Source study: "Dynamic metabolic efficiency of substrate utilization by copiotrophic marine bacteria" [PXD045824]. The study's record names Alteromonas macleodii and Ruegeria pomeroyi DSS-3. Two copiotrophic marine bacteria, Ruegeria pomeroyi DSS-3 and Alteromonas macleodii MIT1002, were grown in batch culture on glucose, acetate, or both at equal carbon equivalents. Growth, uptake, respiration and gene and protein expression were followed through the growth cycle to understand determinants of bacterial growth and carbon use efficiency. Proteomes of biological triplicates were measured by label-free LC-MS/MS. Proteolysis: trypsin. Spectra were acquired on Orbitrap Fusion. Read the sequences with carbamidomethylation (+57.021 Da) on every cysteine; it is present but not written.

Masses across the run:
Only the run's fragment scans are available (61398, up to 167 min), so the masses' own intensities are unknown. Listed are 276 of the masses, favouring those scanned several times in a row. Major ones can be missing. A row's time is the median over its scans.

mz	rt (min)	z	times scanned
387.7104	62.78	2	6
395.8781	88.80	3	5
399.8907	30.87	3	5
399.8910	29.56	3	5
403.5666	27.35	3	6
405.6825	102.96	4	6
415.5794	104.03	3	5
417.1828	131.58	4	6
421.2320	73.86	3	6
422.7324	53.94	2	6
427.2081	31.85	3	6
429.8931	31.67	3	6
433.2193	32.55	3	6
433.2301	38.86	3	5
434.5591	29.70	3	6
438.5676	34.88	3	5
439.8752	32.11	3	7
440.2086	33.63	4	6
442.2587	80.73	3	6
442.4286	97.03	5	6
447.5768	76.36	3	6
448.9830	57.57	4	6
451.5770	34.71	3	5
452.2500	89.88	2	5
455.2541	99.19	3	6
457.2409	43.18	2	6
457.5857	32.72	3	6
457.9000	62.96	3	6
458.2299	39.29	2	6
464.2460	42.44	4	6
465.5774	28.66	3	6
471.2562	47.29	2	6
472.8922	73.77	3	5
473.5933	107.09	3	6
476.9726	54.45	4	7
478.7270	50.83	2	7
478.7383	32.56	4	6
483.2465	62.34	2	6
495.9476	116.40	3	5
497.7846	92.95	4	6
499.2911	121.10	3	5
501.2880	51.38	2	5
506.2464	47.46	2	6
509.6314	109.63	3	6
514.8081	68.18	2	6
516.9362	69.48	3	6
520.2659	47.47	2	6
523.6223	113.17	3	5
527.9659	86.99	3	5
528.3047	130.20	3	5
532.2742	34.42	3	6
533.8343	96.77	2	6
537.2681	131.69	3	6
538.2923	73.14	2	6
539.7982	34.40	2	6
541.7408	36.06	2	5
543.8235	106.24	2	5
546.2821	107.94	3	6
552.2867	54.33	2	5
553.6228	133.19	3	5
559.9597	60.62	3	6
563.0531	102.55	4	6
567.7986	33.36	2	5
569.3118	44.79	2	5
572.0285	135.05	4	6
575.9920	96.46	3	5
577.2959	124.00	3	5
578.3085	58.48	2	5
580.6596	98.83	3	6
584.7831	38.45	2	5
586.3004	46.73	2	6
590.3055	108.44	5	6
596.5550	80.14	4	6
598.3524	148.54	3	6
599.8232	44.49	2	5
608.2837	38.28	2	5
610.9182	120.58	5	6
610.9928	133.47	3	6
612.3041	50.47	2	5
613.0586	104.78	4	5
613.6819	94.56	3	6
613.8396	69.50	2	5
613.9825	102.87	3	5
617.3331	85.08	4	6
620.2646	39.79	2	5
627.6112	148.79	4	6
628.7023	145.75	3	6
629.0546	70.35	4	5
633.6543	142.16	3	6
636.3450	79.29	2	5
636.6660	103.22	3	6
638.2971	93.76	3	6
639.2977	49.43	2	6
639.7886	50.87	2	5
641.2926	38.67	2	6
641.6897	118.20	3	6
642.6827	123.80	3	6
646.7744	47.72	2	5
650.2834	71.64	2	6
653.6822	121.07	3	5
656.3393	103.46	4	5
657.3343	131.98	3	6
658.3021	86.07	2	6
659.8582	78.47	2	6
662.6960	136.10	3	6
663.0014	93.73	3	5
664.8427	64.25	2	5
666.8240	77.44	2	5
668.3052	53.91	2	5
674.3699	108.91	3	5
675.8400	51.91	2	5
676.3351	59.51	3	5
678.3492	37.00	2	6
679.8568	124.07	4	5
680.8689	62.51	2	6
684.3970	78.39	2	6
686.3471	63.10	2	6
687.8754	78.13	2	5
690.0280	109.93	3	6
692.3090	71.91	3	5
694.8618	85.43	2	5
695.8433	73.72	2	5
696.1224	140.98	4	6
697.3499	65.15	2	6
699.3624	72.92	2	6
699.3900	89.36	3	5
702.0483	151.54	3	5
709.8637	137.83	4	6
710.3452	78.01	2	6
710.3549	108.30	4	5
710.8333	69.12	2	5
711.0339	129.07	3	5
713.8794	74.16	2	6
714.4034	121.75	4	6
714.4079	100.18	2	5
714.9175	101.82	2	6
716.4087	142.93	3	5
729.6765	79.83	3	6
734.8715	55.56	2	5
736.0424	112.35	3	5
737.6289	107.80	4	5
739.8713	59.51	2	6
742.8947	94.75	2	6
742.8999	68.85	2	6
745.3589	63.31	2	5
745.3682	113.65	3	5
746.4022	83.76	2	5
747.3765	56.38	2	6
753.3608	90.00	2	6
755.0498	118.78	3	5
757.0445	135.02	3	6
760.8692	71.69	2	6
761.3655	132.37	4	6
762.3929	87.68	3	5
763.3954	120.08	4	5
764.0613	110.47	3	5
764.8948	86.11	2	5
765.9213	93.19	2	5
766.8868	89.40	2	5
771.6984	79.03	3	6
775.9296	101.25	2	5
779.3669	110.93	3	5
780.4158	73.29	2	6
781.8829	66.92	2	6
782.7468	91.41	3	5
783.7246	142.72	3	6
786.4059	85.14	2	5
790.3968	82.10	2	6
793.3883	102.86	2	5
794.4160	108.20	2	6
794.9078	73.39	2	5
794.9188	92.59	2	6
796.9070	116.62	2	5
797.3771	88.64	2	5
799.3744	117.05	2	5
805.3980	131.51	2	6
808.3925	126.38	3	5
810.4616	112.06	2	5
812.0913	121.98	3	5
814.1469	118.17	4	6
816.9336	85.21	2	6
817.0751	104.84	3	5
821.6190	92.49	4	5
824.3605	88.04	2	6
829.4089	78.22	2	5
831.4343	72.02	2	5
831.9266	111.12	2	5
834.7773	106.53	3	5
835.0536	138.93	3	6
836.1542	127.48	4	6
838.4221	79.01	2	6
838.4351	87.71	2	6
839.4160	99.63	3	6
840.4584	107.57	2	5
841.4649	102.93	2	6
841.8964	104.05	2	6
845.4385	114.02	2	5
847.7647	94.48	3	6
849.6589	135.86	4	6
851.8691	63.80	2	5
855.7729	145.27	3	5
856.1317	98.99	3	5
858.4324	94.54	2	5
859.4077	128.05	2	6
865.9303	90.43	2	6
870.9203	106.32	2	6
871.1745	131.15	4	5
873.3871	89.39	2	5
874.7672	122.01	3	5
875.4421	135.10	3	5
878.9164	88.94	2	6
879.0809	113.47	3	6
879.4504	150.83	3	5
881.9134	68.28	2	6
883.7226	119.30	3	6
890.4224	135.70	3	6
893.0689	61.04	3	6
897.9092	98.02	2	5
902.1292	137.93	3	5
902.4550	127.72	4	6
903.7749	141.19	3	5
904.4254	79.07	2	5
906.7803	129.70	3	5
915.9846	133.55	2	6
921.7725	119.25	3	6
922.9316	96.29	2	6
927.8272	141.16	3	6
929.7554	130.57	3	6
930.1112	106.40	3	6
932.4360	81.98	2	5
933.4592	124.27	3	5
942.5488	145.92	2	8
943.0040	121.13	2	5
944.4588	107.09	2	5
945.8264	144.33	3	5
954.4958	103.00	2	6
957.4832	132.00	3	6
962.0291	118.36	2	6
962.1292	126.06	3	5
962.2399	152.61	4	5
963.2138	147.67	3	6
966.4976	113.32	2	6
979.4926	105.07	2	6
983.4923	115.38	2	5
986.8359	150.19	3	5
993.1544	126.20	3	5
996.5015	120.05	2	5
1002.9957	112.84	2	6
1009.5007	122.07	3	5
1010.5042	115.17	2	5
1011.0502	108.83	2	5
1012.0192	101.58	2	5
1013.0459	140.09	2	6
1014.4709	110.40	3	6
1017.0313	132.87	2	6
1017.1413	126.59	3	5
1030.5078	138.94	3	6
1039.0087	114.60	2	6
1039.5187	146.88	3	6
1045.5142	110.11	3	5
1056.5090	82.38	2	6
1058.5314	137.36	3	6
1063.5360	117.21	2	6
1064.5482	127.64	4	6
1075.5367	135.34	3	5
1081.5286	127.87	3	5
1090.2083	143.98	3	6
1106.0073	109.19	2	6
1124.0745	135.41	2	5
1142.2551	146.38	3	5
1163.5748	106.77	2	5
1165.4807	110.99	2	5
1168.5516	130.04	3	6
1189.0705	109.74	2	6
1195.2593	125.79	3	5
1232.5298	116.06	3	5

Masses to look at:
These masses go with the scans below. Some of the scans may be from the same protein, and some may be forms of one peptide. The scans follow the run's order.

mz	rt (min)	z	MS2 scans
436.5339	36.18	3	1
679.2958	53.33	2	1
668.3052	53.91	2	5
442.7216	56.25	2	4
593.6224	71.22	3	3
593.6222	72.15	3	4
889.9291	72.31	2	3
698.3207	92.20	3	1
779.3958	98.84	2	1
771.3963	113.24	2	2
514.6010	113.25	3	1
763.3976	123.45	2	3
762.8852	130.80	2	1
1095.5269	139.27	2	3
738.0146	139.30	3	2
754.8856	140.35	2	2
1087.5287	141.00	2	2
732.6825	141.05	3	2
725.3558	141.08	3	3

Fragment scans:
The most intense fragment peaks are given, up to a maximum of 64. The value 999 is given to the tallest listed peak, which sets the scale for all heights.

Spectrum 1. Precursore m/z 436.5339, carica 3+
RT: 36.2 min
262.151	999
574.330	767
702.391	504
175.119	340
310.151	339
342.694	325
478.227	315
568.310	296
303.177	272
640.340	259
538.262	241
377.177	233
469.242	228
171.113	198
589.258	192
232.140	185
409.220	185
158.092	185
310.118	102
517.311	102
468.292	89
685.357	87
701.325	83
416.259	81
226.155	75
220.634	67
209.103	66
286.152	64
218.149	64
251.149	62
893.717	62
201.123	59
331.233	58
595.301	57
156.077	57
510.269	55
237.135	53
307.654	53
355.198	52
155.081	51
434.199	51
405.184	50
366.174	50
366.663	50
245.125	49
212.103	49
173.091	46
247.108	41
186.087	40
Peak identities: b2-H2O (155.081); y1-NH3 (158.092); b2 (173.091); y1 (175.119); int AH (209.103); int HV (237.135); y2-NH3 (245.125); y2 (262.151); b3 (310.151); int HVE (366.174); y3 (377.177); b4 (409.220); y4 (478.227); a5 (510.269); b5 (538.262); y5-H2O (589.258); b6 (701.325)
Sequence: TAHVEYETDSR, secure

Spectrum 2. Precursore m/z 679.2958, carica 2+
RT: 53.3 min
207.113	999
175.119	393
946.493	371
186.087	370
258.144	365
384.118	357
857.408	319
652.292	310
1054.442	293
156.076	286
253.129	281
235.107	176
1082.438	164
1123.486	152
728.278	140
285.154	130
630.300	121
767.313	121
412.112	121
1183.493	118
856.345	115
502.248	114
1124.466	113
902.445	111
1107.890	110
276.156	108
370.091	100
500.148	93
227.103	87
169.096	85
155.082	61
Peak identities: a2 (207.113); b2 (235.107); y2-H2O (258.144); y2 (276.156); y4 (502.248); y6 (630.300); b6 (728.278); y7 (767.313); b8 (856.345); a10 (1054.442); b10 (1082.438); y10 (1123.486)
Sequence: AYDQIDGAPEEK with a sodium ion in place of a proton (+21.982 Da) (unlocalised), uncertain

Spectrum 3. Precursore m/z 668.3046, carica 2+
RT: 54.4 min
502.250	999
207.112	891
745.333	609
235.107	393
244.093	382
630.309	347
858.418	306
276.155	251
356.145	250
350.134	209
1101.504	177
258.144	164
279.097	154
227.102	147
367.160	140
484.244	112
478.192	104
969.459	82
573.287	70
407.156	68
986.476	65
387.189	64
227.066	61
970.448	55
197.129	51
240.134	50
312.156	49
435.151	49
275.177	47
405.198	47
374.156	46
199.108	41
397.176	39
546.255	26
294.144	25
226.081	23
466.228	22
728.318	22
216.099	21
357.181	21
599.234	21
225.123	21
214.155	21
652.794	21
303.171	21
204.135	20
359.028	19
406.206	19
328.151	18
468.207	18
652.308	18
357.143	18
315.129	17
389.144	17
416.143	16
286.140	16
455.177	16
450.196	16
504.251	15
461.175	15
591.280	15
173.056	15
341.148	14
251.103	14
Peak identities: int DG (173.056); int PE-CO (199.108); a2 (207.112); int DQ-CO (216.099); int PE (227.102); b2 (235.107); int DQ (244.093); int YD-CO (251.103); y2-H2O (258.144); y2 (276.155); int YD (279.097); int IDG (286.140); b3 (350.134); int PEE (356.145); y3-H2O (387.189); y3 (405.198); int YDQ (407.156); a4 (450.196); b4 (478.192); y4-H2O (484.244); y4 (502.250); y5 (573.287); b5 (591.280); y6 (630.309); y7 (745.333); y8 (858.418); y9-NH3 (969.459); y9 (986.476); y10 (1101.504)
Sequence: AYDQIDGAPEEK, secure

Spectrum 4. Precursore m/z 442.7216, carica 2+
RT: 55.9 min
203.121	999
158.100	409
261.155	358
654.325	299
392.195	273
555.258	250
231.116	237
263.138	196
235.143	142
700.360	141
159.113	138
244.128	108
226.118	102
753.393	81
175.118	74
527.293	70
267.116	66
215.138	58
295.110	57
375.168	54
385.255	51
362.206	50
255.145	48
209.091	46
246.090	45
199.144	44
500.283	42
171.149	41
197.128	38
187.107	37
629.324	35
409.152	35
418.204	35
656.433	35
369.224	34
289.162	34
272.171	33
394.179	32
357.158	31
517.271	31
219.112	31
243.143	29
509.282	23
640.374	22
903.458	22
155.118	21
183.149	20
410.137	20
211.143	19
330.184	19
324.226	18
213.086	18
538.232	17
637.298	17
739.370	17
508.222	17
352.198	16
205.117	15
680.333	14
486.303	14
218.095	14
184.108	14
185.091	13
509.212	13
Peak identities: int VV-CO (171.149); int VV (199.144); a2 (203.121); int MN-CO (218.095); b2 (231.116); int VY-CO (235.143); y2-H2O (243.143); y2-NH3 (244.128); int MN (246.090); y2 (261.155); int VY (263.138); int YM-CO (267.116); int YM (295.110); b3 (330.184); int VVY (362.206); y3-NH3 (375.168); y3 (392.195); int VYM (394.179); int YMN (409.152); int VYMN (508.222); y4-NH3 (538.232); y4 (555.258); y5-NH3 (637.298); y5 (654.325); y6 (753.393)
Sequence: MVVYMNK, secure

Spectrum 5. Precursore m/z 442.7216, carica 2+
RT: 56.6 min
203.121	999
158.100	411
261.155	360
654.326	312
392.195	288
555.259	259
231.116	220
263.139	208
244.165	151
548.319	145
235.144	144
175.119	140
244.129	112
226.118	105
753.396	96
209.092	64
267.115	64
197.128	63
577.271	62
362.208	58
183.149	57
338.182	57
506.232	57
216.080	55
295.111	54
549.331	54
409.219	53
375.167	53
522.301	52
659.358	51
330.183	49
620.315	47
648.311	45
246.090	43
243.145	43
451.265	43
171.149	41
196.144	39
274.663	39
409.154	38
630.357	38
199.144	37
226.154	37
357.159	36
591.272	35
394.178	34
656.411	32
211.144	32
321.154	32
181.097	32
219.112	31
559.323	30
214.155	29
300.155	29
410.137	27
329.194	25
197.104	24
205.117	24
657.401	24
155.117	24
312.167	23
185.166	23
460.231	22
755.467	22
Same precursor as scan 4. Recurring here: scan 4's b2, b3, y2, y3, y4, y5 and y6.
Peak identities: int VV-CO (171.149); int VV (199.144); a2 (203.121); b2 (231.116); int VY-CO (235.144); y2-H2O (243.145); y2-NH3 (244.129); int MN (246.090); y2 (261.155); int VY (263.139); int YM-CO (267.115); int YM (295.111); b3 (330.183); int VVY (362.208); y3-NH3 (375.167); y3 (392.195); int VYM (394.178); int YMN (409.154); y4 (555.259); y5 (654.326); y6 (753.396)
Sequence: MVVYMNK, secure

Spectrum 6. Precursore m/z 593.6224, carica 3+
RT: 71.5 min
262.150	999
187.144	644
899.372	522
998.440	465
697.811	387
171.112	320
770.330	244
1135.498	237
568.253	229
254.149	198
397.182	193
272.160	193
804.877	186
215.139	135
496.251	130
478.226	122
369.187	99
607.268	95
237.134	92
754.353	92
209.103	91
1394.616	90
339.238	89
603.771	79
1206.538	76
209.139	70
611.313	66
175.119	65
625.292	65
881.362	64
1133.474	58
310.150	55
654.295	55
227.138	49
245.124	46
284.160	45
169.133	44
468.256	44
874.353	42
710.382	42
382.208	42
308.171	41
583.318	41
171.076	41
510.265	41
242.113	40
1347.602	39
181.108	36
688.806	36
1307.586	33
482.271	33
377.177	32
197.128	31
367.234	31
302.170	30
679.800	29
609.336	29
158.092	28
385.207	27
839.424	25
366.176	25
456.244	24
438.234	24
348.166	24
Compared with scan 1, this peptide measures about 471.27 Da heavier. Recurring here: that scan's y1, y2, y3 and y4.
Peak identities: y1-NH3 (158.092); b2 (171.112); y1 (175.119); int AH-CO (181.108); int IT-CO (187.144); int IT-H2O (197.128); int AH (209.103); int HV-CO (209.139); int IT (215.139); int HV (237.134); y2-NH3 (245.124); b3-H2O (254.149); y2 (262.150); b3 (272.160); int TIS-H2O (284.160); int TIS (302.170); int AHV (308.171); int TAH (310.150); int HVE-H2O (348.166); int HVE (366.176); b4-H2O (367.234); y3 (377.177); b8-H2O 2+ (382.208); int STAH (397.182); y4 (478.226); y9 2+ (568.253); y10 2+ (603.771); y5 (607.268); y11 2+ (654.295); y12-H2O 2+ (688.806); y12 2+ (697.811); y13 2+ (754.353); y6 (770.330); y14 2+ (804.877); y7-H2O (881.362); y7 (899.372); y8 (998.440); y9 (1135.498); y10 (1206.538); y11 (1307.586); y12 (1394.616)
Sequence: GITISTAHVEYETDSR, secure

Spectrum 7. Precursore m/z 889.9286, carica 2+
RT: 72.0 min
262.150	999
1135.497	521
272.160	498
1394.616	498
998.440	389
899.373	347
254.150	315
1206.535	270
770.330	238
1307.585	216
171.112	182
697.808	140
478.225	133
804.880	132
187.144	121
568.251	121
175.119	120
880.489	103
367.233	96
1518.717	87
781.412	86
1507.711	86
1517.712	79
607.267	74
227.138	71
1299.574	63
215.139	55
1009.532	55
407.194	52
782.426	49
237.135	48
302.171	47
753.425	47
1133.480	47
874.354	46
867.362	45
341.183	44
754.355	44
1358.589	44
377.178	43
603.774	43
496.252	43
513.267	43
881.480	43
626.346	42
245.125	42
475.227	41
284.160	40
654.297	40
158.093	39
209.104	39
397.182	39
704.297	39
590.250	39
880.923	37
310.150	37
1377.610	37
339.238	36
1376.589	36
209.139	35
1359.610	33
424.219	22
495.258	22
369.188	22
The same neutral mass as scan 6, in a different charge state. The peaks in common include that scan's y10, y10 2+, y11, y11 2+, y12, y12 2+, y13 2+ and y14 2+.
Peak identities: y1-NH3 (158.093); b2 (171.112); y1 (175.119); int IT-CO (187.144); int AH (209.104); int HV-CO (209.139); int IT (215.139); int HV (237.135); y2-NH3 (245.125); b3-H2O (254.150); y2 (262.150); b3 (272.160); int TIS-H2O (284.160); int TIS (302.171); int TAH (310.150); b4-H2O (367.233); y3 (377.178); int STAH (397.182); y4 (478.225); y9 2+ (568.251); y10 2+ (603.774); y5 (607.267); b7-H2O (626.346); y11 2+ (654.297); y12 2+ (697.808); a8 (753.425); y13 2+ (754.355); y6 (770.330); b8 (781.412); y14 2+ (804.880); b9 (880.489); prec-H2O 2+ (880.923); y7 (899.373); y8 (998.440); b10 (1009.532); y9 (1135.497); y10 (1206.535); y11 (1307.585); y12-H2O (1376.589); y12 (1394.616); y13 (1507.711); b14 (1517.712); b14 iso1 (1518.717)
Sequence: GITISTAHVEYETDSR, secure

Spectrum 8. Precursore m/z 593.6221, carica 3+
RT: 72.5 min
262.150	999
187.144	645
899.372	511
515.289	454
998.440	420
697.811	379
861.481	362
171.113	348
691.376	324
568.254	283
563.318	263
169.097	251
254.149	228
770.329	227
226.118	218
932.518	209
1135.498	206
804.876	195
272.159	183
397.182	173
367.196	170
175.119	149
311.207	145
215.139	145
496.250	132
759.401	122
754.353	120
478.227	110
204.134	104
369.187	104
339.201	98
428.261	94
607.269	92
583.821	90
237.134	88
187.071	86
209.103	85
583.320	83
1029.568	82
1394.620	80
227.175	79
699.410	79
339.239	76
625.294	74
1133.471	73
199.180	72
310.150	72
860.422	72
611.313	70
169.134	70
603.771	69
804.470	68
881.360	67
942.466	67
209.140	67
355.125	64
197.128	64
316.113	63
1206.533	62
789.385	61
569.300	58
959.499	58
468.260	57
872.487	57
The same precursor as scan 6. Recurring here: scan 6's y9, y9 2+, y10, y10 2+, y12, y12 2+, y13 2+ and y14 2+.
Peak identities: b2 (171.113); y1 (175.119); int IT-CO (187.144); int IT-H2O (197.128); int AH (209.103); int HV-CO (209.140); int IT (215.139); int HV (237.134); b3-H2O (254.149); y2 (262.150); b3 (272.159); int TAH (310.150); int STAH (397.182); y4 (478.227); y9 2+ (568.254); y10 2+ (603.771); y5 (607.269); y12 2+ (697.811); y13 2+ (754.353); y6 (770.329); y14 2+ (804.876); y7-H2O (881.360); y7 (899.372); y8 (998.440); y9 (1135.498); y10 (1206.533); y12 (1394.620)
Sequence: GITISTAHVEYETDSR, secure

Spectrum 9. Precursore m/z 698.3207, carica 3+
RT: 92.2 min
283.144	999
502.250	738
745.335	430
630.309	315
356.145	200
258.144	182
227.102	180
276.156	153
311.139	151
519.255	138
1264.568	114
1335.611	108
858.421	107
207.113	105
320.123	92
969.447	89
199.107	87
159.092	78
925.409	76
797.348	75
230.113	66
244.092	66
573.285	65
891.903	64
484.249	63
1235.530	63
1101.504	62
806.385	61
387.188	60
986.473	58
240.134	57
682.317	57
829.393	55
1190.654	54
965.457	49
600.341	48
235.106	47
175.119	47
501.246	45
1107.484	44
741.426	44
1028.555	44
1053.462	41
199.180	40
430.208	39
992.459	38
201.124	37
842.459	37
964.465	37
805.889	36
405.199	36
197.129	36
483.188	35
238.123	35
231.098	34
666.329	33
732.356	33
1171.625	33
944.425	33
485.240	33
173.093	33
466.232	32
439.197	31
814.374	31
Relative to scan 3, the neutral mass is about 757.35 Da heavier. Shared peaks include scan 3's y3, y4, y5, y6, y7, y8, y9 and y10. Shifted by that mass: that scan's b2 to 992.459 (b8 here), b3 to 1107.484 (b9 here), b4 to 1235.530 (b10 here).
Peak identities: int PE-CO (199.107); int AY-CO (207.113); int PE (227.102); int AY (235.106); int DQ (244.092); y2-H2O (258.144); y2 (276.156); a2 (283.144); b2 (311.139); int FGD (320.123); int PEE (356.145); y3-H2O (387.188); y3 (405.199); b4 (483.188); y4-H2O (484.249); y4 (502.250); y5 (573.285); y6 (630.309); y13 2+ (732.356); y7 (745.335); y14 2+ (805.889); y14 2+ iso1 (806.385); b7 (829.393); y8 (858.421); y16 2+ (891.903); y17 2+ (965.457); y9-NH3 (969.447); y9 (986.473); b8 (992.459); y10 (1101.504); b9 (1107.484); b10 (1235.530); y11 (1264.568); y12 (1335.611)
Sequence: YFGDFKAYDQIDGAPEEK, secure

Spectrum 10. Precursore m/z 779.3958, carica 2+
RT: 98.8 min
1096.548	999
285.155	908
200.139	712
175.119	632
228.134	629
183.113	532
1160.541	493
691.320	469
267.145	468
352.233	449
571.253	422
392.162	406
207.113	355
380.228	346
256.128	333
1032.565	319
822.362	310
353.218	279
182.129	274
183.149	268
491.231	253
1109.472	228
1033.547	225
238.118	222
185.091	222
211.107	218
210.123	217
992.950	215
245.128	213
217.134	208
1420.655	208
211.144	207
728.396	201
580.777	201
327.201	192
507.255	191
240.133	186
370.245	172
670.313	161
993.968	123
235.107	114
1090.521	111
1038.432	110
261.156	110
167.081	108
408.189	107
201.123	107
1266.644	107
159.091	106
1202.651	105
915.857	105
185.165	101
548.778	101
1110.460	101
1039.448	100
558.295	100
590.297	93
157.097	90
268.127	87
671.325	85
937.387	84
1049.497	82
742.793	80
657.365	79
Peak identities: a2 (200.139); b2-H2O (210.123); b2-NH3 (211.107); b2 (228.134); y2 (261.156); b3-H2O (267.145); b3-NH3 (268.127); b3 (285.155); b4-H2O (380.228); int PFM(+15.99) (392.162); y3 (408.189); int PFM(+15.99)V (491.231); y4-CH4SO (507.255); y9-CH4SO 2+ (548.778); y4 (571.253); y9 2+ (580.777); int PFM(+15.99)VV (590.297); y5 (670.313); y9-CH4SO (1096.548); y9 (1160.541); y11-CH4SO (1266.644)
Sequence: QVGIPFM(+15.99)VVYM(+15.99)NK, secure

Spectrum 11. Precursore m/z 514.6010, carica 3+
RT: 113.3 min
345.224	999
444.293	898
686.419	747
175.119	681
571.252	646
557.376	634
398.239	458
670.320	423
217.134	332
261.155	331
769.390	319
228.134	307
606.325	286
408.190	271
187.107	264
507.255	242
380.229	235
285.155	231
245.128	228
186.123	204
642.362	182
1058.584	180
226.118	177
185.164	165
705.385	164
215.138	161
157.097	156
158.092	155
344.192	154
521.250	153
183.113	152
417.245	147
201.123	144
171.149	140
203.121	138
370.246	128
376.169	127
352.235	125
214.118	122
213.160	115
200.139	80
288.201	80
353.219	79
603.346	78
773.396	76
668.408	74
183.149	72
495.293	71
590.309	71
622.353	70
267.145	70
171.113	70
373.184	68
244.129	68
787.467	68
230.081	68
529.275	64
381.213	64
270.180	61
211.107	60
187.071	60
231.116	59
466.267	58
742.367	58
Relative to scan 10, the neutral mass is about 16.00 Da lighter. Recurring here: scan 10's b2, b3, y2, y3, y4 and y5.
Peak identities: a2 (200.139); b2-NH3 (211.107); b2 (228.134); y2-NH3 (244.129); y2 (261.155); b3-H2O (267.145); b3 (285.155); y3-CH4SO (344.192); a4 (370.246); int PFM (376.169); b4-H2O (380.229); b4-NH3 (381.213); b4 (398.239); y3 (408.190); b5 (495.293); y4-CH4SO (507.255); y4 (571.252); y5-CH4SO (606.325); b6 (642.362); y5 (670.320); y6 (769.390); b7 (773.396)
Sequence: QVGIPFMVVYM(+15.99)NK, secure
Looks chimeric with: GVINVGDSIEIVGIR (3+), giving b2 (157.097); y1 (175.119); b3 (270.180); y2 (288.201); y3 (345.224); y4 (444.293); y5 (557.376); y6 (686.419); b8 (742.367); y10 (1058.584)

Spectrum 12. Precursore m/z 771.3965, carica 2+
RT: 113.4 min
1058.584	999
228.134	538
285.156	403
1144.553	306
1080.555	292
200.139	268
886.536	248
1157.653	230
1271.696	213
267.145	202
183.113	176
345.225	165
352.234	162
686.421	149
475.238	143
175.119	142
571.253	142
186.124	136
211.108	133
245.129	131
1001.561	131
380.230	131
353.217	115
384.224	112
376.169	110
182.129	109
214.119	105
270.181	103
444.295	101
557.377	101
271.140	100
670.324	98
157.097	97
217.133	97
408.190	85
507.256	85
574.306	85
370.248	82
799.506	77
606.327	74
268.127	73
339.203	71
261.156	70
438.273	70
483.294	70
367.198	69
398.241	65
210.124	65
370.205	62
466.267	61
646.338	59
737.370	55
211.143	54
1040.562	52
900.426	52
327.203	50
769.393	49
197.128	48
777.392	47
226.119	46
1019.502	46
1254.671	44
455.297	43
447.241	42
Same neutral mass as scan 11, in a different charge state and at about the same time. Shared peaks include that scan's b2, b3, b4, y2, y3, y4, y5 and y6.
Peak identities: a2 (200.139); b2-H2O (210.124); b2-NH3 (211.108); b2 (228.134); y2 (261.156); b3-H2O (267.145); b3-NH3 (268.127); b3 (285.156); a4 (370.248); int PFM (376.169); b4-H2O (380.230); b4 (398.241); y3 (408.190); int PFMV (475.238); y4-CH4SO (507.256); y4 (571.253); int PFMVV (574.306); y5-CH4SO (606.327); y5 (670.324); int PFMVVY (737.370); y6 (769.393); y7 (900.426); y9-CH4SO (1080.555); y9 (1144.553)
Sequence: QVGIPFMVVYM(+15.99)NK, secure
Looks chimeric with: GVINVGDSIEIVGIR (2+), giving b2 (157.097); y1 (175.119); b3 (270.181); y3 (345.225); b4 (384.224); y4 (444.295); b5 (483.294); y5 (557.377); y6 (686.421); y7 (799.506); y8 (886.536); y9 (1001.561); y10 (1058.584); y11 (1157.653); y12 (1271.696)

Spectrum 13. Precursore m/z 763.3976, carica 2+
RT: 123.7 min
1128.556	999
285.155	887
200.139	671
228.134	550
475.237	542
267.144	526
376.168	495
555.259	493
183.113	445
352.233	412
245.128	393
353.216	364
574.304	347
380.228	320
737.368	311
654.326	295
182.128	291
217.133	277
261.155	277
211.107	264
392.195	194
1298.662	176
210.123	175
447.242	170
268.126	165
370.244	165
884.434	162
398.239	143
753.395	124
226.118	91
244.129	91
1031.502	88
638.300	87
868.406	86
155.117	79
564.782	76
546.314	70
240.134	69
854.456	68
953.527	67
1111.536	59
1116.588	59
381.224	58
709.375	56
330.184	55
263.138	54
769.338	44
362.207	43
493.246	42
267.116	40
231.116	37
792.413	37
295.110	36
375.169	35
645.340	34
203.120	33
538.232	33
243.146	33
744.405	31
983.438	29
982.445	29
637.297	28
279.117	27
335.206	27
Relative to scan 12, the neutral mass is about 16.00 Da lighter. Recurring here: scan 12's b2, b3, b4 and y2. Moved by the same mass: scan 12's y3 to 392.195, y4 to 555.259, y5 to 654.326, y6 to 753.395, y7 to 884.434.
Peak identities: a2 (200.139); int MV-CO (203.120); b2-H2O (210.123); b2-NH3 (211.107); int PF-CO (217.133); b2 (228.134); int MV (231.116); y2-H2O (243.146); y2-NH3 (244.129); int PF (245.128); y2 (261.155); int VY (263.138); int YM-CO (267.116); b3-H2O (267.144); b3-NH3 (268.126); int FM (279.117); b3 (285.155); int YM (295.110); int MVV (330.184); int VVY (362.207); a4 (370.244); y3-NH3 (375.169); int PFM (376.168); b4-H2O (380.228); y3 (392.195); b4 (398.239); int PFMV (475.237); int MVVY (493.246); y4-NH3 (538.232); y4 (555.259); y9 2+ (564.782); int PFMVV (574.304); y5-NH3 (637.297); y5 (654.326); int PFMVVY (737.368); y6 (753.395); b8-H2O (854.456); y7 (884.434); b9-H2O (953.527); y8 (1031.502); y9-NH3 (1111.536); b10-H2O (1116.588); y9 (1128.556); y11 (1298.662)
Sequence: QVGIPFMVVYMNK, secure

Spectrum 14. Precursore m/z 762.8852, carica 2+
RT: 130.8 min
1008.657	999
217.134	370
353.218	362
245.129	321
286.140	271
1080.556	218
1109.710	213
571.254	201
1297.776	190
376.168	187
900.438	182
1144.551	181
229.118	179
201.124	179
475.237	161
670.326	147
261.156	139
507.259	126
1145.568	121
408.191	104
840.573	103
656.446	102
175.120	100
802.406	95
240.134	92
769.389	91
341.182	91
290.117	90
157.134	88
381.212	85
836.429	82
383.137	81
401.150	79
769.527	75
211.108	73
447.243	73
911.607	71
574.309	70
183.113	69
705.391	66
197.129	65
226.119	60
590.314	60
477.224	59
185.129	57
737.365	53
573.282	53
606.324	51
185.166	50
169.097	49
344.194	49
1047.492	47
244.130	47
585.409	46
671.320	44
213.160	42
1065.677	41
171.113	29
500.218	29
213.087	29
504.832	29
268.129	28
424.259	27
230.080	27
Compared with scan 12, the neutral mass is about 17.02 Da lighter. Shared peaks include scan 12's y2, y3, y4, y5, y6, y7 and y9. Moved by the same mass: that scan's b2 to 211.108, b3 to 268.129, b4 to 381.212.
Peak identities: a2 (183.113); b2 (211.108); a3 (240.134); y2-NH3 (244.130); y2 (261.156); b3 (268.129); y3-CH4SO (344.194); a4 (353.218); b4 (381.212); y3 (408.191); y4-CH4SO (507.259); y4 (571.254); y5-CH4SO (606.324); y5 (670.326); y6-CH4SO (705.391); y6 (769.389); y7-CH4SO (836.429); y7 (900.438); y8 (1047.492); y9-CH4SO (1080.556); y9 (1144.551)
Sequence: (-17.03)-QVGIPFMVVYM(+15.99)NK, secure
Looks chimeric with: VEGMTPAALALILAR (2+), giving y1 (175.120); b2 (229.118); b3 (286.140); y5 (585.409); y6 (656.446); y7 (769.527); y9 (911.607); y10 (1008.657); y11 (1109.710)

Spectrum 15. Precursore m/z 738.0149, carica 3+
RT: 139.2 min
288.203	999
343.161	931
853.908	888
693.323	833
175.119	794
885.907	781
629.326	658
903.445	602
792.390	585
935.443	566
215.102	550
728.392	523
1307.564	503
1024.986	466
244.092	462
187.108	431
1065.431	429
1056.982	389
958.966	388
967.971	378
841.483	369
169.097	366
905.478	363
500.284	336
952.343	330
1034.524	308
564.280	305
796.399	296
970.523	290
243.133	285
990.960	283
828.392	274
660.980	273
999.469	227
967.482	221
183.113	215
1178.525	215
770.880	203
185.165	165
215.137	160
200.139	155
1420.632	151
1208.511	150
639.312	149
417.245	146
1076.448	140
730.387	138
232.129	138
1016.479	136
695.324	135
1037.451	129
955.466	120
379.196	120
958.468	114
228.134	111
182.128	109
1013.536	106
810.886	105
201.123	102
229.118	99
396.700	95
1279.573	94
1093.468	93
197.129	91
Peak identities: y1 (175.119); a2 (187.108); int QV-CO (200.139); int VE-CO (201.123); b2 (215.102); int LE-CO (215.137); int QV (228.134); int VE (229.118); int LE (243.133); int DQ (244.092); y2 (288.203); b3 (343.161); y6 2+ (396.700); y3 (417.245); y4-CH4SO (500.284); y4 (564.280); y5-CH4SO (629.326); y5 (693.323); y6-CH4SO (728.392); y12 2+ (770.880); y6 (792.390); y13-CH4SO 2+ (796.399); y13 2+ (828.392); y7-CH4SO (841.483); y14-CH4SO 2+ (853.908); y14 2+ (885.907); y15-CH4SO 2+ (903.445); y7 (905.478); y15 2+ (935.443); b8 (952.343); y8-CH4SO (970.523); y16-NH3 2+ (990.960); y16 2+ (999.469); y17-CH4SO 2+ (1024.986); y8 (1034.524); y17 2+ (1056.982); b9 (1065.431); b10 (1178.525); a11 (1279.573); b11 (1307.564); b12 (1420.632)
Sequence: VDQVDDEELLELVEM(+15.99)EIR plus a sodium ion in place of a proton (+21.982 Da), site not determined, probable

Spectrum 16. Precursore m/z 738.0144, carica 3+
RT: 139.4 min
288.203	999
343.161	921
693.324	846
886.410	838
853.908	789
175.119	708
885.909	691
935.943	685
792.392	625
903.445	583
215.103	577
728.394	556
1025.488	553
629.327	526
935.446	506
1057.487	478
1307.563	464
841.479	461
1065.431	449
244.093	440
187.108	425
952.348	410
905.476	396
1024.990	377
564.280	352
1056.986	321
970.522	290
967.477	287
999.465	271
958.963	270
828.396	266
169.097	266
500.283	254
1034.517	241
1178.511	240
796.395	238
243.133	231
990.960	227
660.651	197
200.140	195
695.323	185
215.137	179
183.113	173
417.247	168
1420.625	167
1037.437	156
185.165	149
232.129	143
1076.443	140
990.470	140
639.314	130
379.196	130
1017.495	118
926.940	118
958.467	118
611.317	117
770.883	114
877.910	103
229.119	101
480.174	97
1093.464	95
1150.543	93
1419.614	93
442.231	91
The same precursor as scan 15 and at about the same time. Shared peaks include that scan's y7, y8, y12 2+, y13 2+, y14 2+, y15 2+, y16 2+ and y17 2+.
Peak identities: y1 (175.119); a2 (187.108); b2 (215.103); int LE-CO (215.137); int VE (229.119); int LE (243.133); int DQ (244.093); y2 (288.203); b3 (343.161); y3 (417.247); b4 (442.231); y4-CH4SO (500.283); y4 (564.280); y5-CH4SO (629.327); y5 (693.324); y6-CH4SO (728.394); y12 2+ (770.883); y6 (792.392); y13-CH4SO 2+ (796.395); y13 2+ (828.396); y7-CH4SO (841.479); y14-CH4SO 2+ (853.908); y14 2+ (885.909); y14 2+ iso1 (886.410); y15-CH4SO 2+ (903.445); y7 (905.476); y15 2+ (935.446); y15 2+ iso1 (935.943); b8 (952.348); y16-CH4SO 2+ (967.477); y8-CH4SO (970.522); y16-H2O 2+ (990.470); y16-NH3 2+ (990.960); y16 2+ (999.465); y8-NH3 (1017.495); y17-CH4SO 2+ (1024.990); y17-CH4SO 2+ iso1 (1025.488); y8 (1034.517); a9 (1037.437); y17 2+ (1056.986); y17 2+ iso1 (1057.487); b9 (1065.431); b10 (1178.511); b11 (1307.563)
Sequence: VDQVDDEELLELVEM(+15.99)EIR with a sodium ion in place of a proton (+21.982 Da); the site is not settled, probable

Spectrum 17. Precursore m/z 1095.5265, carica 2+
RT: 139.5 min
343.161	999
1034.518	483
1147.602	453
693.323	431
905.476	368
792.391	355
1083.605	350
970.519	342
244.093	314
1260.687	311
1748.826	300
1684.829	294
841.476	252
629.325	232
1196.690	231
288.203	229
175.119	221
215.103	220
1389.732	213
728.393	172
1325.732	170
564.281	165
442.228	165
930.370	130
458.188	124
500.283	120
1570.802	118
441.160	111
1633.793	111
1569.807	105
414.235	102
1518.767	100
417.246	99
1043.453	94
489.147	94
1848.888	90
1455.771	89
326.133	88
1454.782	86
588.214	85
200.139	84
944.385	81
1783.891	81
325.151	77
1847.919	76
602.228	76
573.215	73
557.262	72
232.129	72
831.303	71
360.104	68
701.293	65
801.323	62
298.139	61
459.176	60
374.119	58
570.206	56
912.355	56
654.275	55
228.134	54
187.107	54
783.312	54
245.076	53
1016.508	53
Relative to scan 16, this peptide measures about 21.98 Da lighter. Recurring here: that scan's y1, y2, y3, y4, y5, y6, y7 and y8. Shifted by that mass: scan 16's b8 to 930.370, b9 to 1043.453.
Peak identities: y1 (175.119); a2 (187.107); int QV-CO (200.139); b2 (215.103); int QV (228.134); int DQ (244.093); int DE (245.076); y2 (288.203); b3-H2O (325.151); b3-NH3 (326.133); b3 (343.161); int DDE (360.104); int DEE (374.119); a4 (414.235); y3 (417.246); b4 (442.228); int DQVD (458.188); int DDEE (489.147); y4-CH4SO (500.283); b5 (557.262); y4 (564.281); y5-CH4SO (629.325); b6-H2O (654.275); y5 (693.323); y6-CH4SO (728.393); b7-H2O (783.312); y6 (792.391); b7 (801.323); y7-CH4SO (841.476); y7 (905.476); b8-H2O (912.355); b8 (930.370); y8-CH4SO (970.519); y8-H2O (1016.508); y8 (1034.518); b9 (1043.453); y9-CH4SO (1083.605); y9 (1147.602); y10-CH4SO (1196.690); y10 (1260.687); y11-CH4SO (1325.732); y11 (1389.732); y12-CH4SO (1454.782); y12 (1518.767); y13-CH4SO (1569.807); y13-CH4SO iso1 (1570.802); y13 (1633.793); y14-CH4SO (1684.829); y14 (1748.826); y15-CH4SO (1783.891)
Sequence: VDQVDDEELLELVEM(+15.99)EIR, secure

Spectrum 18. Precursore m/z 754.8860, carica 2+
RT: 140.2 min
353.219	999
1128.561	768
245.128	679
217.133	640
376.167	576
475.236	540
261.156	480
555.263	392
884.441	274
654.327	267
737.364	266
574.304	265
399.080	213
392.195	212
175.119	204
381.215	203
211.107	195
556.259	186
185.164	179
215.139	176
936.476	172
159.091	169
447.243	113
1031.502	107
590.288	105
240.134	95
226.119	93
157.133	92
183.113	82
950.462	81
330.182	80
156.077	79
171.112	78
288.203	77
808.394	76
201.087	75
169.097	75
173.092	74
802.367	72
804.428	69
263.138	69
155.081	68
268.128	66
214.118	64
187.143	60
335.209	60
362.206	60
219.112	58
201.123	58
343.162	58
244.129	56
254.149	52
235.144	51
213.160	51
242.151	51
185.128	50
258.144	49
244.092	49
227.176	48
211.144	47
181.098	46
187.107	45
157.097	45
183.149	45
Against scan 14, this peptide measures about 16.00 Da lighter. Shared peaks include scan 14's b2, b3, b4 and y2. Shifted by that mass: scan 14's y3 to 392.195, y4 to 555.263, y5 to 654.327, y7 to 884.441, y8 to 1031.502.
Peak identities: a2 (183.113); b2 (211.107); a3 (240.134); y2-NH3 (244.129); y2 (261.156); b3 (268.128); a4 (353.219); int VVY (362.206); int PFM (376.167); b4 (381.215); y3 (392.195); int PFMV (475.236); y4 (555.263); y9-NH3 2+ (556.259); int PFMVV (574.304); y5 (654.327); int PFMVVY (737.364); y7 (884.441); y8 (1031.502); y9 (1128.561)
Sequence: (-17.03)-QVGIPFMVVYMNK, secure

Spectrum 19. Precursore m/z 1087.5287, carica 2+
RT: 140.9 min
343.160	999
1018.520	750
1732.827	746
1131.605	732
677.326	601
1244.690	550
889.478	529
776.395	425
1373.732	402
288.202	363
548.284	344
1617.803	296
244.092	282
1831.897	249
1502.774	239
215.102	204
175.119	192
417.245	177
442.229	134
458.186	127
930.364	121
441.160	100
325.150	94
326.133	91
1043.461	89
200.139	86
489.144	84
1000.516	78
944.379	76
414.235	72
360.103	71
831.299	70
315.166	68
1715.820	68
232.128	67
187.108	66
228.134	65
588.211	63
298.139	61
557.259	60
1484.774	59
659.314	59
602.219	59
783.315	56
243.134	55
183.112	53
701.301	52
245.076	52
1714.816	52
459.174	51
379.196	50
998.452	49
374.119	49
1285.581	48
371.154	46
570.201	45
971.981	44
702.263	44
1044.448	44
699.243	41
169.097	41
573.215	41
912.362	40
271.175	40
Against scan 17, this peptide measures about 16.00 Da lighter. Shared peaks include scan 17's b2, b3, b4, b5, b8, y1, y2 and y3. Moved by the same mass: that scan's y4 to 548.284, y5 to 677.326, y6 to 776.395, y7 to 889.478, y8 to 1018.520.
Peak identities: y1 (175.119); a2 (187.108); int QV-CO (200.139); b2 (215.102); int QV (228.134); int EL (243.134); int DQ (244.092); int DE (245.076); y2-NH3 (271.175); y2 (288.202); a3 (315.166); b3-H2O (325.150); b3-NH3 (326.133); b3 (343.160); int DDE (360.103); int DEE (374.119); a4 (414.235); y3 (417.245); b4 (442.229); int DQVD (458.186); int VDDE (459.174); int DDEE (489.144); y4 (548.284); b5 (557.259); y5-H2O (659.314); y5 (677.326); y6 (776.395); b7-H2O (783.315); y7 (889.478); b8-H2O (912.362); b8 (930.364); y8-H2O (1000.516); y8 (1018.520); y9 (1131.605); y10 (1244.690); b11 (1285.581); y11 (1373.732); y12-H2O (1484.774); y12 (1502.774); y13 (1617.803); y14-H2O (1714.816); y14-H2O iso1 (1715.820); y14 (1732.827); y15 (1831.897)
Sequence: VDQVDDEELLELVEMEIR, secure

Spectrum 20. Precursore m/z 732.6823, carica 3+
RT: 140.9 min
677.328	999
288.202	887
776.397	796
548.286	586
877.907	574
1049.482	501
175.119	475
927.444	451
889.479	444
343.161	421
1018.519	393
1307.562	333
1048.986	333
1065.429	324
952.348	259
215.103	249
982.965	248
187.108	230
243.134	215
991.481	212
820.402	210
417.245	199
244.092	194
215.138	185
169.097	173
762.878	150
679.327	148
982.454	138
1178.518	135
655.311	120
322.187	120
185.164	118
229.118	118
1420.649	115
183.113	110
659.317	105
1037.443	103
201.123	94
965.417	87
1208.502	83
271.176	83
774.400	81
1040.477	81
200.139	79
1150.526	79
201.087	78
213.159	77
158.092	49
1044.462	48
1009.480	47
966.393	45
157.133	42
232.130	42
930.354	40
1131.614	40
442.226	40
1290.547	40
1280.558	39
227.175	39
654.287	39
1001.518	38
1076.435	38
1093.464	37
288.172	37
Relative to scan 16, the neutral mass is about 16.00 Da lighter. Recurring here: that scan's b4, b8, b9, b10, b11, y1, y2 and y3. Shifted by that mass: scan 16's y4 to 548.286, y5 to 677.328, y6 to 776.397, y7 to 889.479, y8 to 1018.519.
Peak identities: y1-NH3 (158.092); y1 (175.119); int LV-CO (185.164); a2 (187.108); int VE-CO (201.123); int LV (213.159); b2 (215.103); int EL-CO (215.138); int LL (227.175); int VE (229.118); int EL (243.134); int DQ (244.092); y2-NH3 (271.176); y2 (288.202); b3 (343.161); y3 (417.245); b4 (442.226); y4 (548.286); y5-H2O (659.317); y5 (677.328); y12 2+ (762.878); y6 (776.397); y13 2+ (820.402); y14 2+ (877.907); y7 (889.479); y15 2+ (927.444); b8 (952.348); y16-NH3 2+ (982.965); y16 2+ (991.481); y8 (1018.519); a9 (1037.443); y17-NH3 2+ (1040.477); y17 2+ (1048.986); y17 2+ iso1 (1049.482); b9 (1065.429); y9 (1131.614); a10 (1150.526); b10 (1178.518); b11-NH3 (1290.547); b11 (1307.562); b12 (1420.649)
Sequence: VDQVDDEELLELVEMEIR + a sodium ion in place of a proton (+21.982 Da) (site open), probable

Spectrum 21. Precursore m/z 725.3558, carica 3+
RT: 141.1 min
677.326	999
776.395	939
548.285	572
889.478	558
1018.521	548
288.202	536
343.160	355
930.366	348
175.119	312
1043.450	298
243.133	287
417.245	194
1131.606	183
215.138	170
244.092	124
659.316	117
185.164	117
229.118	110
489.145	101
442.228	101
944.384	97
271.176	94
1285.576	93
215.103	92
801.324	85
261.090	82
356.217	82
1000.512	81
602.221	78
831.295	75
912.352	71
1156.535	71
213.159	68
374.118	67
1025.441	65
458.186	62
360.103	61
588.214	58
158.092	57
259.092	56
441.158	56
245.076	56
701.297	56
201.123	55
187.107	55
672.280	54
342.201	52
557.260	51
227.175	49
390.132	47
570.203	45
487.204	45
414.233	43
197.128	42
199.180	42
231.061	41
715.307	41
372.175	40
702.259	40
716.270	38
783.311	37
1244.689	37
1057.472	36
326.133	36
Same neutral mass as scan 19, at another charge and at about the same time. Recurring here: that scan's y3, y4, y5, y6, y7, y8, y9 and y10.
Peak identities: y1-NH3 (158.092); y1 (175.119); int LV-CO (185.164); a2 (187.107); int LL-CO (199.180); int VE-CO (201.123); int LV (213.159); b2 (215.103); int EL-CO (215.138); int LL (227.175); int VE (229.118); int DD (231.061); int EL (243.133); int DQ (244.092); int DE (245.076); int EE (259.092); int EM (261.090); y2-NH3 (271.176); y2 (288.202); b3-NH3 (326.133); int ELV (342.201); b3 (343.160); int ELL (356.217); int DDE (360.103); int EEL (372.175); int DEE (374.118); int EME (390.132); a4 (414.233); y3 (417.245); b4 (442.228); int DQVD (458.186); int DEEL (487.204); int DDEE (489.145); y4 (548.285); b5 (557.260); y5-H2O (659.316); b6 (672.280); y5 (677.326); y6 (776.395); b7-H2O (783.311); b7 (801.324); y7 (889.478); b8-H2O (912.352); b8 (930.366); y8-H2O (1000.512); y8 (1018.521); b9-H2O (1025.441); b9 (1043.450); y9 (1131.606); b10 (1156.535); y10 (1244.689); b11 (1285.576)
Sequence: VDQVDDEELLELVEMEIR, secure

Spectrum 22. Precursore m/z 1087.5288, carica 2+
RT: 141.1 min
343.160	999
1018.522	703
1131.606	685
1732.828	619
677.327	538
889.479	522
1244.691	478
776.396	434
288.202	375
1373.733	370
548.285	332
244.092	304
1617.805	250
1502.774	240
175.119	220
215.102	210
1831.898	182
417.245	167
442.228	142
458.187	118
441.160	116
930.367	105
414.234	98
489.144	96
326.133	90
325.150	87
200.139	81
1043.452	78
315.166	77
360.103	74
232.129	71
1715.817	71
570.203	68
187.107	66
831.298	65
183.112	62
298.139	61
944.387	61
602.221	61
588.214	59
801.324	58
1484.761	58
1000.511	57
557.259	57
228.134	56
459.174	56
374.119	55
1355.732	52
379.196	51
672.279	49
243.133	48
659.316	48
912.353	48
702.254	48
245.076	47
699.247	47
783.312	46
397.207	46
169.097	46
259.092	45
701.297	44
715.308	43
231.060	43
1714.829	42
Same precursor as scan 19 and at about the same time. Recurring here: scan 19's y8, y9, y10, y11, y12, y13, y14 and y15.
Peak identities: y1 (175.119); a2 (187.107); int QV-CO (200.139); b2 (215.102); int QV (228.134); int DD (231.060); int EL (243.133); int DQ (244.092); int DE (245.076); int EE (259.092); y2 (288.202); a3 (315.166); b3-H2O (325.150); b3-NH3 (326.133); b3 (343.160); int DDE (360.103); int DEE (374.119); a4 (414.234); y3 (417.245); b4 (442.228); int DQVD (458.187); int VDDE (459.174); int DDEE (489.144); y4 (548.285); b5 (557.259); y5-H2O (659.316); b6 (672.279); y5 (677.327); y6 (776.396); b7-H2O (783.312); b7 (801.324); y7 (889.479); b8-H2O (912.353); b8 (930.367); y8-H2O (1000.511); y8 (1018.522); b9 (1043.452); y9 (1131.606); y10 (1244.691); y11-H2O (1355.732); y11 (1373.733); y12-H2O (1484.761); y12 (1502.774); y13 (1617.805); y14-H2O (1714.829); y14-NH3 (1715.817); y14 (1732.828); y15 (1831.898)
Sequence: VDQVDDEELLELVEMEIR, secure

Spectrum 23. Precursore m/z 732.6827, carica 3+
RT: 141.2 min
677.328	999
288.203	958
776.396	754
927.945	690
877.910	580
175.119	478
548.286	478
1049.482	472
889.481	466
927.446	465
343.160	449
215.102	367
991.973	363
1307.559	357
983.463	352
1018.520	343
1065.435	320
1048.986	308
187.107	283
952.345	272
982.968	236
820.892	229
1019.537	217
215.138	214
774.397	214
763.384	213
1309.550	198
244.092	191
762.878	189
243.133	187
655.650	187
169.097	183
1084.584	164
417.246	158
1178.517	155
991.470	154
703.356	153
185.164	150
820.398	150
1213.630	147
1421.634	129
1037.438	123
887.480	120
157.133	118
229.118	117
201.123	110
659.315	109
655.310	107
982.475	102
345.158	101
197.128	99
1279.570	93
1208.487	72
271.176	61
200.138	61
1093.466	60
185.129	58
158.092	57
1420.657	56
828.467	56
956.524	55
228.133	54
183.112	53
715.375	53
The same precursor as scan 20 and at about the same time. Shared peaks include scan 20's y7, y8, y12 2+, y13 2+, y14 2+, y15 2+, y16 2+ and y17 2+.
Peak identities: y1-NH3 (158.092); y1 (175.119); a2 (187.107); int QV-CO (200.138); int VE-CO (201.123); b2 (215.102); int EL-CO (215.138); int QV (228.133); int VE (229.118); int EL (243.133); int DQ (244.092); y2-NH3 (271.176); y2 (288.203); b3 (343.160); y3 (417.246); y4 (548.286); y5-H2O (659.315); y5 (677.328); y12 2+ (762.878); y12 2+ iso1 (763.384); y6 (776.396); y13 2+ (820.398); y14 2+ (877.910); y7 (889.481); y15 2+ (927.446); y15 2+ iso1 (927.945); b8 (952.345); y16-H2O 2+ (982.475); y16-NH3 2+ (982.968); y16-NH3 2+ iso1 (983.463); y16 2+ (991.470); y8 (1018.520); a9 (1037.438); y17 2+ (1048.986); y17 2+ iso1 (1049.482); b9 (1065.435); b10 (1178.517); a11 (1279.570); b11 (1307.559)
Sequence: VDQVDDEELLELVEMEIR + a sodium ion in place of a proton (+21.982 Da) (site open), probable

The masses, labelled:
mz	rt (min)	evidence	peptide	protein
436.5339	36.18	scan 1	TAHVEYETDSR	tuf1
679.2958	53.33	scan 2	AYDQIDGAPEEK with a sodium ion in place of a proton (+21.982 Da) (unlocalised) (only a guess)	tuf1, if the peptide is right
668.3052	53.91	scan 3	AYDQIDGAPEEK	tuf1
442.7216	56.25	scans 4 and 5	MVVYMNK	tuf1
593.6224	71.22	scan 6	GITISTAHVEYETDSR	tuf1
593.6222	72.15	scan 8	GITISTAHVEYETDSR	tuf1
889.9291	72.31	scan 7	GITISTAHVEYETDSR	tuf1
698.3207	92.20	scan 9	YFGDFKAYDQIDGAPEEK	tuf1
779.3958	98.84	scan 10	QVGIPFM(+15.99)VVYM(+15.99)NK	tuf1
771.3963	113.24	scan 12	QVGIPFMVVYM(+15.99)NK	tuf1
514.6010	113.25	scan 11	QVGIPFMVVYM(+15.99)NK	tuf1
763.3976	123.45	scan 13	QVGIPFMVVYMNK	tuf1
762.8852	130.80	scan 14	(-17.03)-QVGIPFMVVYM(+15.99)NK	tuf1
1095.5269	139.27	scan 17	VDQVDDEELLELVEM(+15.99)EIR	tuf1
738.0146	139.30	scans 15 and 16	VDQVDDEELLELVEM(+15.99)EIR + a sodium ion in place of a proton (+21.982 Da) (site open)	tuf1
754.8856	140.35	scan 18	(-17.03)-QVGIPFMVVYMNK	tuf1
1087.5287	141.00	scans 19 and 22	VDQVDDEELLELVEMEIR	tuf1
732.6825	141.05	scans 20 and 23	VDQVDDEELLELVEMEIR with a sodium ion in place of a proton (+21.982 Da) (unlocalised)	tuf1
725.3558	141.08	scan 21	VDQVDDEELLELVEMEIR	tuf1

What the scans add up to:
- Scans 1, 3, 4, 5, 6, 7, 8, 9, 10, 11, 12, 13, 14, 15, 16, 17, 18, 19, 20, 21, 22 and 23: 7 peptides of Elongation factor Tu (tuf1, Q5LMR5). These scans cover residues 35-52, 55-70 and 120-150 of its 391 residues. Scan 2 may belong here too.